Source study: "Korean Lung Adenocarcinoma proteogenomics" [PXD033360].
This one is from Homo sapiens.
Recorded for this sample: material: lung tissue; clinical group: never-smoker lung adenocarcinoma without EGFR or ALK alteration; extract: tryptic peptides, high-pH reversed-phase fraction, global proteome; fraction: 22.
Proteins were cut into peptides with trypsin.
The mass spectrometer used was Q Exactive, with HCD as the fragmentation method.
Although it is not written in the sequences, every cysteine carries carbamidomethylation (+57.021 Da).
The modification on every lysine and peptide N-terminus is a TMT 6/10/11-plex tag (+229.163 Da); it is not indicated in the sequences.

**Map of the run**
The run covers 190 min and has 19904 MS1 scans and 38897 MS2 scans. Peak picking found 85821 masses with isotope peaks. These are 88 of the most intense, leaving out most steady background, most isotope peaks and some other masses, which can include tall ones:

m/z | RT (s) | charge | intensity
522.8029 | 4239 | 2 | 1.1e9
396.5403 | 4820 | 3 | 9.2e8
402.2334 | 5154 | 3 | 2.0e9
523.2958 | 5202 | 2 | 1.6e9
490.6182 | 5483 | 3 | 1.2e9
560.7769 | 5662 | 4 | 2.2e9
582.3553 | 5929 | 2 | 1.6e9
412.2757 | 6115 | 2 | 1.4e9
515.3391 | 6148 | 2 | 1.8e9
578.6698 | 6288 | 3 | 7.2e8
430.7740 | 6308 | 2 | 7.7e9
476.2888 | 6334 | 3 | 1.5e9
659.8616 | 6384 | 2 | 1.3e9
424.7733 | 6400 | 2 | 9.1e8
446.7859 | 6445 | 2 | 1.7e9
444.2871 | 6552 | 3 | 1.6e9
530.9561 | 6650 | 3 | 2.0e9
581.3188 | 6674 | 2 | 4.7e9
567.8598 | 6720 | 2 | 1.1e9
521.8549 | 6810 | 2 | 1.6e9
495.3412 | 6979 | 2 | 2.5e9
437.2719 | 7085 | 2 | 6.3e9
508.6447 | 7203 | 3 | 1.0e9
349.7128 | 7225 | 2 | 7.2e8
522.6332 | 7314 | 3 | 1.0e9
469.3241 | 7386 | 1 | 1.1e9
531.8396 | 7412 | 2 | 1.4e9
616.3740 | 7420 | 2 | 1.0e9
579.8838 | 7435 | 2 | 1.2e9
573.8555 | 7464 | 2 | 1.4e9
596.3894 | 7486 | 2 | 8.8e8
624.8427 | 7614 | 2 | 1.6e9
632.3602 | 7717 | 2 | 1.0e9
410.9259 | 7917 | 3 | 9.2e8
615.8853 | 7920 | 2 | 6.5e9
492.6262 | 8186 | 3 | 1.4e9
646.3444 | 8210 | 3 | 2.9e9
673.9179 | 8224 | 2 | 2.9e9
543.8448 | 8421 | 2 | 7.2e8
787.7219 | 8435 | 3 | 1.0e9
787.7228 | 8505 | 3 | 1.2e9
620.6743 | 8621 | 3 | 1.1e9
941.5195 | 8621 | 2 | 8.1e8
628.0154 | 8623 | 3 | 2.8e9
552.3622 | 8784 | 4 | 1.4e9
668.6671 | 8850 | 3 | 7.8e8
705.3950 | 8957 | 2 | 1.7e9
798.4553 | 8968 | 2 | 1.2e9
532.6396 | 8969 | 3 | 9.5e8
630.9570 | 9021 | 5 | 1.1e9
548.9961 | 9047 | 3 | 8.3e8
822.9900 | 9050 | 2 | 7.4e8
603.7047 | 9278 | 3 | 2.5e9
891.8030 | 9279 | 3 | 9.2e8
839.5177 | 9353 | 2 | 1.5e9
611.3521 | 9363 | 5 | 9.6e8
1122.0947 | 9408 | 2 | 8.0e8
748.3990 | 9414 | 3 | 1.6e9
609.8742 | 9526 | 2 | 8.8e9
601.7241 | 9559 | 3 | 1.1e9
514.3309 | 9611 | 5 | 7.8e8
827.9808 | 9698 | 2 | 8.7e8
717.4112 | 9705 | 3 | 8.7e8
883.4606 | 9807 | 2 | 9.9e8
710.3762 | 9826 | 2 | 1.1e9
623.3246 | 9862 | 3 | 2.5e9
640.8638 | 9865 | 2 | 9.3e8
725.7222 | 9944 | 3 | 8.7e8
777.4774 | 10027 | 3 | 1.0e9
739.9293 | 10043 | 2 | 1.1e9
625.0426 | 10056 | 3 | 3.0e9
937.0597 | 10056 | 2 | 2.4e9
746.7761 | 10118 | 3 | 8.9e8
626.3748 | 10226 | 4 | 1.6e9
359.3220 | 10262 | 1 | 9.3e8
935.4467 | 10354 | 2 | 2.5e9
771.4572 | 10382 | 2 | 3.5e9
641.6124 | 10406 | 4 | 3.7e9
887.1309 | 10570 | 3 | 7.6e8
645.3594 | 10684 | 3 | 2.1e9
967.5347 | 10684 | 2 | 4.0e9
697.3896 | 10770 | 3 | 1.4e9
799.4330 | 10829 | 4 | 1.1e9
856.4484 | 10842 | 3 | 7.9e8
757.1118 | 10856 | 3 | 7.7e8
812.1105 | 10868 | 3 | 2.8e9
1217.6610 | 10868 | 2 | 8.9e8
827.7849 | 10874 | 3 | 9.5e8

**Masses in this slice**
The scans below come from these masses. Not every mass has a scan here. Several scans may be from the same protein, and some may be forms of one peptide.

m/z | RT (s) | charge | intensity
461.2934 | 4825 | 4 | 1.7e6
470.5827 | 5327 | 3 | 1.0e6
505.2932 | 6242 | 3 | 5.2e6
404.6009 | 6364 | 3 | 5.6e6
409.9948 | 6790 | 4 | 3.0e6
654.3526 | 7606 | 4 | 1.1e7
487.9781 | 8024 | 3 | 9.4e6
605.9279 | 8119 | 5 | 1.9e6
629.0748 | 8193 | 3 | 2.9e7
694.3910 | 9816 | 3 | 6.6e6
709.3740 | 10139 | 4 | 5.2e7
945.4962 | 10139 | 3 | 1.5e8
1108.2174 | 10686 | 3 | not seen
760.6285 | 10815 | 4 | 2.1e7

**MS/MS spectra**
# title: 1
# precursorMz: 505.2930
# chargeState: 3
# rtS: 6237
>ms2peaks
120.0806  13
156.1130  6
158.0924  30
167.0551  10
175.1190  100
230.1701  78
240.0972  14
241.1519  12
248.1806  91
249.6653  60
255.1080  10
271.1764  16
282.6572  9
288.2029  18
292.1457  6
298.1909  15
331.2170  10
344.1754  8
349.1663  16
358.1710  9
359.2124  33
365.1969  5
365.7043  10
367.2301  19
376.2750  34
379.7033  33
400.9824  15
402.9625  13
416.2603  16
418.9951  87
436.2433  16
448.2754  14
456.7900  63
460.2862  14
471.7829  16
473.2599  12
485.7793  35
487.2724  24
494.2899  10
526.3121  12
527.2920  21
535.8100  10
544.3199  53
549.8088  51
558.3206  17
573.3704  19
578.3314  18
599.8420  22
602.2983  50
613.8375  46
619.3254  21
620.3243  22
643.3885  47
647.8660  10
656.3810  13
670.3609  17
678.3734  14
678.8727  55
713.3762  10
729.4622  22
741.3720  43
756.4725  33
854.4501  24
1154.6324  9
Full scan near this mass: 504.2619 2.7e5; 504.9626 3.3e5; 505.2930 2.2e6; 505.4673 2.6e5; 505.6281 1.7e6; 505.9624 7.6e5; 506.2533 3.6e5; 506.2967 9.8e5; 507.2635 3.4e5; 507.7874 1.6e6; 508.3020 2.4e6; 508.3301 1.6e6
Match: EQDRLVQQLR
Estimated confidence: almost certain, 99%
Source protein: Pleckstrin homology domain-containing family A member 6 (PLEKHA6, Q9Y2H5)
Assigned peaks:
* 175.1190 = y1+
* 230.1701 = tag ion
* 456.7900 = y7++
* 544.3199 = y4+
* 549.8088 = b7++
* 602.2983 = b3+
* 643.3885 = y5+
* 613.8375 = b8++
* 741.3720 = b4-NH3+
* 485.7793 = b6++
* 379.7033 = b4++
* 756.4725 = y6+
* 359.2124 = b1+
* 158.0924 = y1-NH3+
* 854.4501 = b5-NH3+
* 487.2724 = b2+
* 527.2920 = y4-NH3+
* 288.2029 = y2+
* 578.3314 = y9++
* 271.1764 = y2-NH3+
* 416.2603 = y3+
* 436.2433 = b5++
* 448.2754 = y7-NH3++
* 526.3121 = y4-H2O+
* 331.2170 = a1+

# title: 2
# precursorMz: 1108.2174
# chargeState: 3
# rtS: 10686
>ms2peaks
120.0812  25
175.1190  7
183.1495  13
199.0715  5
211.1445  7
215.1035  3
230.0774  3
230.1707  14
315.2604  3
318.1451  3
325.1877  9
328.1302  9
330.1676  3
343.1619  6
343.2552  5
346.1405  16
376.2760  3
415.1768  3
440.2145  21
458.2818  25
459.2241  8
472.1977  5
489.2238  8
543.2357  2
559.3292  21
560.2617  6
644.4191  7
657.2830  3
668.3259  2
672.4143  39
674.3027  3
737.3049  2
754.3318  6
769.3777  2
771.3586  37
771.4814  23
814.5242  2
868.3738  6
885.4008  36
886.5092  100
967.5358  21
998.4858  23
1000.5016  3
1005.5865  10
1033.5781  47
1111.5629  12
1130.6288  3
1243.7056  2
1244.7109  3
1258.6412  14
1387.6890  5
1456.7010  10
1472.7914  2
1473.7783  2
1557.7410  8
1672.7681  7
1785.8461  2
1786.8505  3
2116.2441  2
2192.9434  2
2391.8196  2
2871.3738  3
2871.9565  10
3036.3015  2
Match: LDTLVDFPINDLDM(ox)SEFLINPNAGPCR picked at isotope +1
Estimated confidence: almost certain, 98%
Source protein: Ubiquitin carboxyl-terminal hydrolase 15 (USP15, Q9Y4E8)
Assigned peaks:
* 886.5092 = b6+
* 1033.5781 = b7+
* 672.4143 = b4+
* 771.3586 = y7+
* 885.4008 = y8+
* 458.2818 = b2+
* 120.0812 = immonium F
* 998.4858 = y9+
* 771.4814 = b5+
* 440.2145 = int PIND
* 559.3292 = b3+
* 230.1707 = tag ion
* 1258.6412 = y11+
* 183.1495 = int PI-CO
* 1111.5629 = y10+
* 1456.7010 = y13-H2O+
* 1005.5865 = a7+
* 325.1877 = int PIN
* 459.2241 = int VDFP
* 1557.7410 = y14-CH4SO+
* 489.2238 = y4+
* 1672.7681 = y15-CH4SO+
* 644.4191 = a4+
* 175.1190 = y1+
* 211.1445 = int PI
* 560.2617 = y5+
* 754.3318 = y7-NH3+
* 868.3738 = y8-NH3+
* 343.1619 = int IND
* 343.2552 = b1+
* 472.1977 = y4-NH3+
* 1387.6890 = y12+
* 315.2604 = a1+
* 1244.7109 = b9+ isotope
* 657.2830 = y6-NH3+
* 415.1768 = y3-NH3+
* 230.0774 = int ND
* 674.3027 = y6+
* 215.1035 = int VD
* 330.1676 = int DTL
* 1130.6288 = b8+
* 1243.7056 = b9+
* 543.2357 = y5-NH3+
* 668.3259 = int PINDLD
* 1472.7914 = b11+

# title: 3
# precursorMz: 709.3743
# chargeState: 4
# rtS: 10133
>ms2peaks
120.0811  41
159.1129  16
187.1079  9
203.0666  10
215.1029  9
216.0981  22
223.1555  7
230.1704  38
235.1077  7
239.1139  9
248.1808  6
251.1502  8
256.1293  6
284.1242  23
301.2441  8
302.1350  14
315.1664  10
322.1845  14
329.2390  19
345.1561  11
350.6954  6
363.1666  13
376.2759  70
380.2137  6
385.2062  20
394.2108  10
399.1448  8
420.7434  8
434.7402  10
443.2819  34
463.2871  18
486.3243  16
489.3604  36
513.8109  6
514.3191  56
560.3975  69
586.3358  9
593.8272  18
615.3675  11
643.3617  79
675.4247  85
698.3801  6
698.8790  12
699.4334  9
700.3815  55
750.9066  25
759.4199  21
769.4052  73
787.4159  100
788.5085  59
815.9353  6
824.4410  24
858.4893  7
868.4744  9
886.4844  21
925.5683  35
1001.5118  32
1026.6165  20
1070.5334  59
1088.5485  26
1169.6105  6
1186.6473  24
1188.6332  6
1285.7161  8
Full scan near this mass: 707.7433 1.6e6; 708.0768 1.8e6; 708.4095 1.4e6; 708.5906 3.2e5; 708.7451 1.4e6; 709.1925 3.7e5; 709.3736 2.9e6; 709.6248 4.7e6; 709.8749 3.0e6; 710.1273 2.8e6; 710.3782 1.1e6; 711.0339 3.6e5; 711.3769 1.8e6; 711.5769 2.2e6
Match: VNAEGSVDSVFSQVCTHLDALK
Estimated confidence: almost certain, 99%
Source protein: Adenylate kinase isoenzyme 1 (AK1, P00568)
Assigned peaks:
* 787.4159 = b6+
* 675.4247 = y4+
* 643.3617 = b4+
* 769.4052 = b6-H2O+
* 376.2759 = y1+
* 560.3975 = y3+
* 788.5085 = y5+
* 1070.5334 = b9-H2O+
* 514.3191 = b3+
* 700.3815 = b5+
* 120.0811 = immonium F
* 230.1704 = tag ion
* 489.3604 = y2+
* 925.5683 = y6+
* 443.2819 = b2+
* 1001.5118 = b8+
* 1088.5485 = b9+
* 750.9066 = y11++
* 824.4410 = y12++
* 1186.6473 = y8+
* 284.1242 = int SVD-H2O
* 216.0981 = int SQ
* 886.4844 = b7+
* 759.4199 = a6+
* 1026.6165 = y7+
* 329.2390 = b1+
* 593.8272 = y8++
* 463.2871 = y6++
* 486.3243 = a3+
* 159.1129 = int SV-CO
* 302.1350 = int SVD
* 363.1666 = int FSQ
* 698.8790 = y10-NH3++
* 345.1561 = int FSQ-H2O
* 615.3675 = a4+
* 315.1664 = int SQV
* 203.0666 = int DS
* 187.1079 = int SV
* 215.1029 = int VD
* 239.1139 = int TH
* 868.4744 = b7-H2O+
* 301.2441 = a1+
* 399.1448 = int CTH
* 251.1502 = int HL
* 1285.7161 = y9+
* 223.1555 = int HL-CO
* 235.1077 = int FS
* 858.4893 = a7+
* 513.8109 = y7++
* 698.3801 = y10-H2O++
* 1169.6105 = b10-H2O+
* 815.9353 = y12-NH3++

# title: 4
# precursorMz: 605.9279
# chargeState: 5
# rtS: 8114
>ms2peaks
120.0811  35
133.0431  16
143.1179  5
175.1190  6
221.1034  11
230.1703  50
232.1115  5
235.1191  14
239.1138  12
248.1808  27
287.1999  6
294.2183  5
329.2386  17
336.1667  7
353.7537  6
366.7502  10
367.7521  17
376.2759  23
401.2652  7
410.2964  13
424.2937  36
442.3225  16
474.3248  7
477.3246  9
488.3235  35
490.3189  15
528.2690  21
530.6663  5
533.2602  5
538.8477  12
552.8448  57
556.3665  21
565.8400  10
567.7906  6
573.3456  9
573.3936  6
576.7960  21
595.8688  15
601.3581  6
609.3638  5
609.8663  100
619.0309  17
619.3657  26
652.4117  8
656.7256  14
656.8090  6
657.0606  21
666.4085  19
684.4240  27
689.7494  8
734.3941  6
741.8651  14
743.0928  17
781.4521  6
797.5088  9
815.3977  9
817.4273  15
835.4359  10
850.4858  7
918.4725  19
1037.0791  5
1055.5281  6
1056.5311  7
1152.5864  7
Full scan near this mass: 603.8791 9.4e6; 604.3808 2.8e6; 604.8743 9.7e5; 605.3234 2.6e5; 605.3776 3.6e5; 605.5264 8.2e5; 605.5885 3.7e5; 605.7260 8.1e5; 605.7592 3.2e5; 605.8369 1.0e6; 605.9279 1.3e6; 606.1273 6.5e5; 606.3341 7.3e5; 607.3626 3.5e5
Match: KFIQENIFGICPHM(ox)TEDNK picked at isotope +1
Estimated confidence: more likely than not, 80%
Other contenders: KFIQENIFGICP(ox)HMTEDNK picked at isotope +1 [less likely, 5%]; other [less likely, 15%]
The doubt is over which residue is modified.
Source protein: Protein disulfide-isomerase A3 (PDIA3, P30101)
Assigned peaks under the best match:
* 609.8663 = b6++
* 552.8448 = b5++
* 230.1703 = tag ion
* 424.2937 = b3++
* 488.3235 = b4++
* 120.0811 = immonium F
* 376.2759 = y1+
* 666.4085 = b7++
* 918.4725 = y6-CH4SO+
* 367.7521 = b2++
* 133.0431 = immonium C(cam)
* 490.3189 = y2+
* 817.4273 = y5-H2O+
* 835.4359 = y5+
* 1056.5311 = y7-CH4SO+ isotope
* 1152.5864 = y8-CH4SO+
* 1055.5281 = y7-CH4SO+
* 601.3581 = b6-NH3++
* 734.3941 = y4+
* 294.2183 = b1++

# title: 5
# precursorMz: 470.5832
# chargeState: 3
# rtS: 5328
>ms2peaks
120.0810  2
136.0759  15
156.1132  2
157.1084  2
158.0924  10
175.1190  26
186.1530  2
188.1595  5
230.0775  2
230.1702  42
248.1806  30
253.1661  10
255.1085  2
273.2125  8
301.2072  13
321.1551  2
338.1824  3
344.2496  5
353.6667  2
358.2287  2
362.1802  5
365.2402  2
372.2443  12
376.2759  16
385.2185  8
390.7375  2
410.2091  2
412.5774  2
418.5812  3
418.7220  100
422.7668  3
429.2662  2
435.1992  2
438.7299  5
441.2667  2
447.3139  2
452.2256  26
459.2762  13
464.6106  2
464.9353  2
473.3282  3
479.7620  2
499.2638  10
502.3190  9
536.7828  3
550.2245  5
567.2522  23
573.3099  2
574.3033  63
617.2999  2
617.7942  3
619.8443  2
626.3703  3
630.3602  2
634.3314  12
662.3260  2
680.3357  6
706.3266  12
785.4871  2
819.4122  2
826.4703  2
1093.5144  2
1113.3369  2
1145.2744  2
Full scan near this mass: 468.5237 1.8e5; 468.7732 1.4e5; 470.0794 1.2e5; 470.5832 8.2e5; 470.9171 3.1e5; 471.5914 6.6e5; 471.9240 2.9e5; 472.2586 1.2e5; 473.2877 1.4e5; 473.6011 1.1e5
Match: AASN(deam)LRDNYR
Estimated confidence: almost certain, 99%
Source protein: Protein disulfide-isomerase A3 (PDIA3, P30101)
Assigned peaks:
* 418.7220 = y6++
* 574.3033 = b4+
* 230.1702 = tag ion
* 175.1190 = y1+
* 452.2256 = y3+
* 567.2522 = y4+
* 136.0759 = immonium Y
* 301.2072 = b1+
* 459.2762 = b3+
* 372.2443 = b2+
* 706.3266 = y5-NH3+
* 499.2638 = int LRDN
* 158.0924 = y1-NH3+
* 385.2185 = int N(deam)LR
* 273.2125 = a1+
* 550.2245 = y4-NH3+
* 344.2496 = a2+
* 362.1802 = y5++
* 536.7828 = b8++
* 338.1824 = y2+
* 435.1992 = y3-NH3+
* 479.7620 = b7++
* 157.1084 = y1-H2O+
* 410.2091 = y6-NH3++
* 441.2667 = b3-H2O+
* 819.4122 = y6-NH3+
* 230.0775 = int DN
* 321.1551 = y2-NH3+
* 353.6667 = y5-NH3++

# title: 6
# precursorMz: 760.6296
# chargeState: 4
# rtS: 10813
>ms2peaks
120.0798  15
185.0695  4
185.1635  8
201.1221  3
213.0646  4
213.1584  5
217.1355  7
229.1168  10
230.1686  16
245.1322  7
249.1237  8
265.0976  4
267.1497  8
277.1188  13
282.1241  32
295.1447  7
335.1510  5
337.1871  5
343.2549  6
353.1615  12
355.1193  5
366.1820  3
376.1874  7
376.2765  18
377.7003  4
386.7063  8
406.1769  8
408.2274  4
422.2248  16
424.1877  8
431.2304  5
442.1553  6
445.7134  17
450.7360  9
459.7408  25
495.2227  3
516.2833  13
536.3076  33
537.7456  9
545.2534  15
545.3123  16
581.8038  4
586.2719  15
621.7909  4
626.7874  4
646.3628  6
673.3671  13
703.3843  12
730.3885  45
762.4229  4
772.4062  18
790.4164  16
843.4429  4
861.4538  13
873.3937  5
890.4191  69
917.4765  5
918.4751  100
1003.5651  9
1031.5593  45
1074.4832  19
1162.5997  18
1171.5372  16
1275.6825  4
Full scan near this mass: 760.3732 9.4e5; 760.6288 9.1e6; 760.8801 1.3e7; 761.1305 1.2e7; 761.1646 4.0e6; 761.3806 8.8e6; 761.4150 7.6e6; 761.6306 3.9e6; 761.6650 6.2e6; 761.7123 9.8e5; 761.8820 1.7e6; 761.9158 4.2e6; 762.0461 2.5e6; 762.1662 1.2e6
Match: unknown

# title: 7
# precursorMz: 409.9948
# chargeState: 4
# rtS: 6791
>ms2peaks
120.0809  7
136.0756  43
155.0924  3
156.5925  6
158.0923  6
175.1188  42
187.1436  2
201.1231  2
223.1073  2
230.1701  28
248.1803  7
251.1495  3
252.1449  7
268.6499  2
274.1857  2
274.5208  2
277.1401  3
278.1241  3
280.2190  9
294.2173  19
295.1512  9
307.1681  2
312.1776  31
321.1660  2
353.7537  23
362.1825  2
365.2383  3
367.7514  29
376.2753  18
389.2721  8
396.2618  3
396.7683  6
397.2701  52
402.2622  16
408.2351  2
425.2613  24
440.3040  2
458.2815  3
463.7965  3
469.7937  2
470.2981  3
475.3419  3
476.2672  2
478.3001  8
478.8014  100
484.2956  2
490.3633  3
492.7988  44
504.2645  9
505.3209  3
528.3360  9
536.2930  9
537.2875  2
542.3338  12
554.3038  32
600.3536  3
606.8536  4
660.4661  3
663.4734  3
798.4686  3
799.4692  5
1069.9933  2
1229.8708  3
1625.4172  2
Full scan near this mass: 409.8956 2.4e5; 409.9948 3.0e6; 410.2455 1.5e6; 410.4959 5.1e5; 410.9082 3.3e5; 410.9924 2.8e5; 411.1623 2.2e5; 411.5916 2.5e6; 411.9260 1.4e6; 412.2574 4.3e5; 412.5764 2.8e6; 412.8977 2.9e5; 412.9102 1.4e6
Match: KFSYVELHR
Estimated confidence: almost certain, 99%
Source protein: Mitochondrial glutathione transporter SLC25A40 (SLC25A40, Q8TBP6)
Assigned peaks:
* 492.7988 = b4++
* 136.0756 = immonium Y
* 175.1188 = y1+
* 554.3038 = y4+
* 312.1776 = y2+
* 367.7514 = b2++
* 230.1701 = tag ion
* 425.2613 = y3+
* 294.2173 = b1++
* 402.2622 = b3-H2O++
* 542.3338 = b5++
* 536.2930 = y4-H2O+
* 295.1512 = y2-NH3+
* 120.0809 = immonium F
* 156.5925 = y2++
* 158.0923 = y1-NH3+
* 606.8536 = b6++
* 251.1495 = int LH
* 268.6499 = y4-H2O++
* 408.2351 = y3-NH3+

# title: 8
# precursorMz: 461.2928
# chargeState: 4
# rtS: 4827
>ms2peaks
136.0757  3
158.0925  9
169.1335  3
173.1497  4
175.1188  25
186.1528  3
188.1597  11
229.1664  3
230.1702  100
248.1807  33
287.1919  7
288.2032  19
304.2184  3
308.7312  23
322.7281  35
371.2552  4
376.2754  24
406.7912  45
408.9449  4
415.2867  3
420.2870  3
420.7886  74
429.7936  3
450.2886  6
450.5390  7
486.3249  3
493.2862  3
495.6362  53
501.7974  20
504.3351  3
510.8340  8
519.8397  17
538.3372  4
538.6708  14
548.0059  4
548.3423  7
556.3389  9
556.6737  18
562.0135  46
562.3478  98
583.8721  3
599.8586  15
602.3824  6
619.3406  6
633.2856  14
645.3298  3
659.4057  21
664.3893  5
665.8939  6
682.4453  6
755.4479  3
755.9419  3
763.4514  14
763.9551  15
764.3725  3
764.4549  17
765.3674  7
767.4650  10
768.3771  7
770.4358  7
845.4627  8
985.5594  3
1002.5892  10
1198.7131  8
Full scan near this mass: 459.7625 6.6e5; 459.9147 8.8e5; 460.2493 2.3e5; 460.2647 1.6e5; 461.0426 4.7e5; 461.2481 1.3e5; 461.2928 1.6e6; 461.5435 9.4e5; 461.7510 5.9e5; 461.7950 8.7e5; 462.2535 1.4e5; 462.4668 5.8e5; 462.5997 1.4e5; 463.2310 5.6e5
Match: GKPVPTQGSRK
Estimated confidence: highly likely, 85%
Other contenders: other [less likely, 15%]
Source protein: 2',3'-cyclic-nucleotide 3'-phosphodiesterase (CNP, P09543)
Assigned peaks:
* 230.1702 = tag ion
* 420.7886 = b4++
* 322.7281 = b2++
* 376.2754 = y1+
* 659.4057 = y4-NH3+
* 501.7974 = y7++
* 519.8397 = b6++
* 599.8586 = y9++
* 1002.5892 = y7+
* 1198.7131 = y9+
* 510.8340 = b6-H2O++
* 287.1919 = b1+
* 602.3824 = y3-NH3+
* 371.2552 = b3++
* 493.2862 = y7-NH3++
* 583.8721 = b7++
* 985.5594 = y7-NH3+

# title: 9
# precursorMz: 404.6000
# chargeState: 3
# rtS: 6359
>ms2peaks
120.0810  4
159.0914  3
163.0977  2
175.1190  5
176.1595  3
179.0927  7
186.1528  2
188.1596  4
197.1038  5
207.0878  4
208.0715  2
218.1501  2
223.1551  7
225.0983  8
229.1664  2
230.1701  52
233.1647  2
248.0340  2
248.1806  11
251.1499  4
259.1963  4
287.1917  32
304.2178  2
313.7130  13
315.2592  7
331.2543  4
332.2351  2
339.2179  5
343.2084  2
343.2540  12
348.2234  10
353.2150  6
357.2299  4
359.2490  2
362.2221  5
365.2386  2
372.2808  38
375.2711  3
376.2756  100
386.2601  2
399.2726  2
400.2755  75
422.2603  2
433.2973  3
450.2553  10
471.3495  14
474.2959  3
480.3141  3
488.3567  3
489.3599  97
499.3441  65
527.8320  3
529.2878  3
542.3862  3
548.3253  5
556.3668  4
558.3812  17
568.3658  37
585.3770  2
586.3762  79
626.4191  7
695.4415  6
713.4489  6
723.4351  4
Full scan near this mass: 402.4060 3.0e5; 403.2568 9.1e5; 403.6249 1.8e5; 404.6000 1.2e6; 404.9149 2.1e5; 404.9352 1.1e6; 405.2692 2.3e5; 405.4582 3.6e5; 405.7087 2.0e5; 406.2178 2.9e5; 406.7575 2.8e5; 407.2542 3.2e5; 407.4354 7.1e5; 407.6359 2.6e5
Match: GIVSHLK
Estimated confidence: almost certain, 99%
Source protein: Protein disulfide-isomerase A3 (PDIA3, P30101)
Assigned peaks:
* 376.2756 = y1+
* 489.3599 = y2+
* 586.3762 = b4+
* 400.2755 = b2+
* 499.3441 = b3+
* 230.1701 = tag ion
* 372.2808 = a2+
* 568.3658 = b4-H2O+
* 287.1917 = b1+
* 558.3812 = a4+
* 471.3495 = a3+
* 313.7130 = y3++
* 348.2234 = y4-H2O++
* 225.0983 = int SH
* 626.4191 = y3+
* 223.1551 = int HL-CO
* 695.4415 = y4-H2O+
* 713.4489 = y4+
* 353.2150 = b5-H2O++
* 197.1038 = int SH-CO
* 362.2221 = b5++
* 251.1499 = int HL
* 259.1963 = a1+
* 357.2299 = y4++
* 207.0878 = int SH-H2O
* 723.4351 = b5+
* 359.2490 = y1-NH3+

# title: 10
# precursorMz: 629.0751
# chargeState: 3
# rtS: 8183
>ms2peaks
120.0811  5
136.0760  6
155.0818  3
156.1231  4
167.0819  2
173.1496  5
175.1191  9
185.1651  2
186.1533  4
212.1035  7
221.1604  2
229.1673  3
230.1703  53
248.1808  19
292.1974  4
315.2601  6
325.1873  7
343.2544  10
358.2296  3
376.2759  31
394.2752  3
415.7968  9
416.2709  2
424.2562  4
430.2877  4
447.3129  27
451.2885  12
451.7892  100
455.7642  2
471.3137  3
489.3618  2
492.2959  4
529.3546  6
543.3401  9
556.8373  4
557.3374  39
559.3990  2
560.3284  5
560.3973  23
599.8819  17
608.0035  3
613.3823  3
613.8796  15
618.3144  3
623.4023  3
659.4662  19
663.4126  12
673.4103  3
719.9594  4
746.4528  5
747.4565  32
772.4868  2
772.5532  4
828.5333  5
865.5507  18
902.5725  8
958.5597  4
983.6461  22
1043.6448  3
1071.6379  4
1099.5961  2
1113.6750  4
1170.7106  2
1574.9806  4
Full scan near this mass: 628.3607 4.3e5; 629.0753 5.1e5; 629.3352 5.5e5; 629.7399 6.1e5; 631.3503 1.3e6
Match: LSKDPNIVIAK
Estimated confidence: almost certain, 99%
Source protein: Protein disulfide-isomerase A3 (PDIA3, P30101)
Assigned peaks:
* 451.7892 = b4++
* 230.1703 = tag ion
* 557.3374 = b6++
* 376.2759 = y1+
* 447.3129 = y2+
* 560.3973 = y3+
* 983.6461 = y7+
* 659.4662 = y4+
* 613.8796 = b7++
* 663.4126 = b8++
* 343.2544 = b1+
* 902.5725 = b4+
* 212.1035 = int PN
* 325.1873 = int PNI
* 315.2601 = a1+
* 560.3284 = int SKD
* 772.5532 = y5+
* 719.9594 = b9++
* 430.2877 = b2+
* 424.2562 = int PNIV
* 1113.6750 = b6+
* 394.2752 = b3++
* 623.4023 = p-NH3+++

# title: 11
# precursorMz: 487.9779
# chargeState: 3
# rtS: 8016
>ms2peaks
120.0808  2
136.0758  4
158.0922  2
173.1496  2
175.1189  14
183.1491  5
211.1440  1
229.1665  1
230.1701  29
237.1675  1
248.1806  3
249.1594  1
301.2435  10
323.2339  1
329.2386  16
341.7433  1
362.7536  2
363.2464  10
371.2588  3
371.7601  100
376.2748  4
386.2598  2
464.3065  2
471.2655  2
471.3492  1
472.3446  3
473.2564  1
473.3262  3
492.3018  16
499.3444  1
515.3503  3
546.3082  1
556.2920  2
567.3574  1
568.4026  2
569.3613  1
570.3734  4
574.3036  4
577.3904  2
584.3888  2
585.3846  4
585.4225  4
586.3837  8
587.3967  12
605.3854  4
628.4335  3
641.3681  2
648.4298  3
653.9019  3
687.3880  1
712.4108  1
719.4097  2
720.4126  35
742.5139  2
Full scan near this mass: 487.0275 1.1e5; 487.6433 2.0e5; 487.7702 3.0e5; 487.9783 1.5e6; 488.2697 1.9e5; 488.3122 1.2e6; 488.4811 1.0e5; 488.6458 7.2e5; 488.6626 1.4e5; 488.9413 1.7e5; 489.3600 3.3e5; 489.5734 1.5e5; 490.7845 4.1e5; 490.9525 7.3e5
Match: VYIDPLKR
Estimated confidence: almost certain, 99%
Source protein: Procollagen-lysine,2-oxoglutarate 5-dioxygenase 2 (PLOD2, O00469)
Assigned peaks:
* 371.7601 = y4++
* 720.4126 = b4+
* 230.1701 = tag ion
* 329.2386 = b1+
* 492.3018 = b2+
* 175.1189 = y1+
* 301.2435 = a1+
* 363.2464 = y4-NH3++
* 183.1491 = int PL-CO
* 605.3854 = b3+
* 136.0758 = immonium Y
* 515.3503 = y2-NH3+
* 628.4335 = y3-NH3+
* 568.4026 = int PLK
* 577.3904 = a3+
* 464.3065 = a2+
* 158.0922 = y1-NH3+
* 742.5139 = y4+
* 471.3492 = int LK
* 323.2339 = y3++
* 211.1440 = int PL

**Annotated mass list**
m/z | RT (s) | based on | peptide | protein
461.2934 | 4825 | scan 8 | GKPVPTQGSRK | CNP
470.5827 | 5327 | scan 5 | AASN(deam)LRDNYR | PDIA3
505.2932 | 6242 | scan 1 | EQDRLVQQLR | PLEKHA6
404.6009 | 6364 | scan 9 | GIVSHLK | PDIA3
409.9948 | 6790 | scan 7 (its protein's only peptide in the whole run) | KFSYVELHR | SLC25A40 (rests on one peptide)
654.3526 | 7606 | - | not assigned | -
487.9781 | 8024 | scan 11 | VYIDPLKR | PLOD2
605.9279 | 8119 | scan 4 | KFIQENIFGICPHM(ox)TEDNK picked at isotope +1 (site uncertain) | PDIA3
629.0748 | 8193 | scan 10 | LSKDPNIVIAK | PDIA3
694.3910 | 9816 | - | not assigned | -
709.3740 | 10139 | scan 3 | VNAEGSVDSVFSQVCTHLDALK | AK1
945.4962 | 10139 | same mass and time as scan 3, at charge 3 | VNAEGSVDSVFSQVCTHLDALK | AK1
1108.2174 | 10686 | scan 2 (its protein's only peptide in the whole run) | LDTLVDFPINDLDM(ox)SEFLINPNAGPCR picked at isotope +1 | USP15 (rests on one peptide)
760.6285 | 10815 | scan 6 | not assigned | -

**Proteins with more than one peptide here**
- Scans 4, 5, 9 and 10: 4 peptides of Protein disulfide-isomerase A3 (PDIA3, P30101). These scans cover residues 123-129, 174-183, 234-252 and 423-433 of its 505 residues.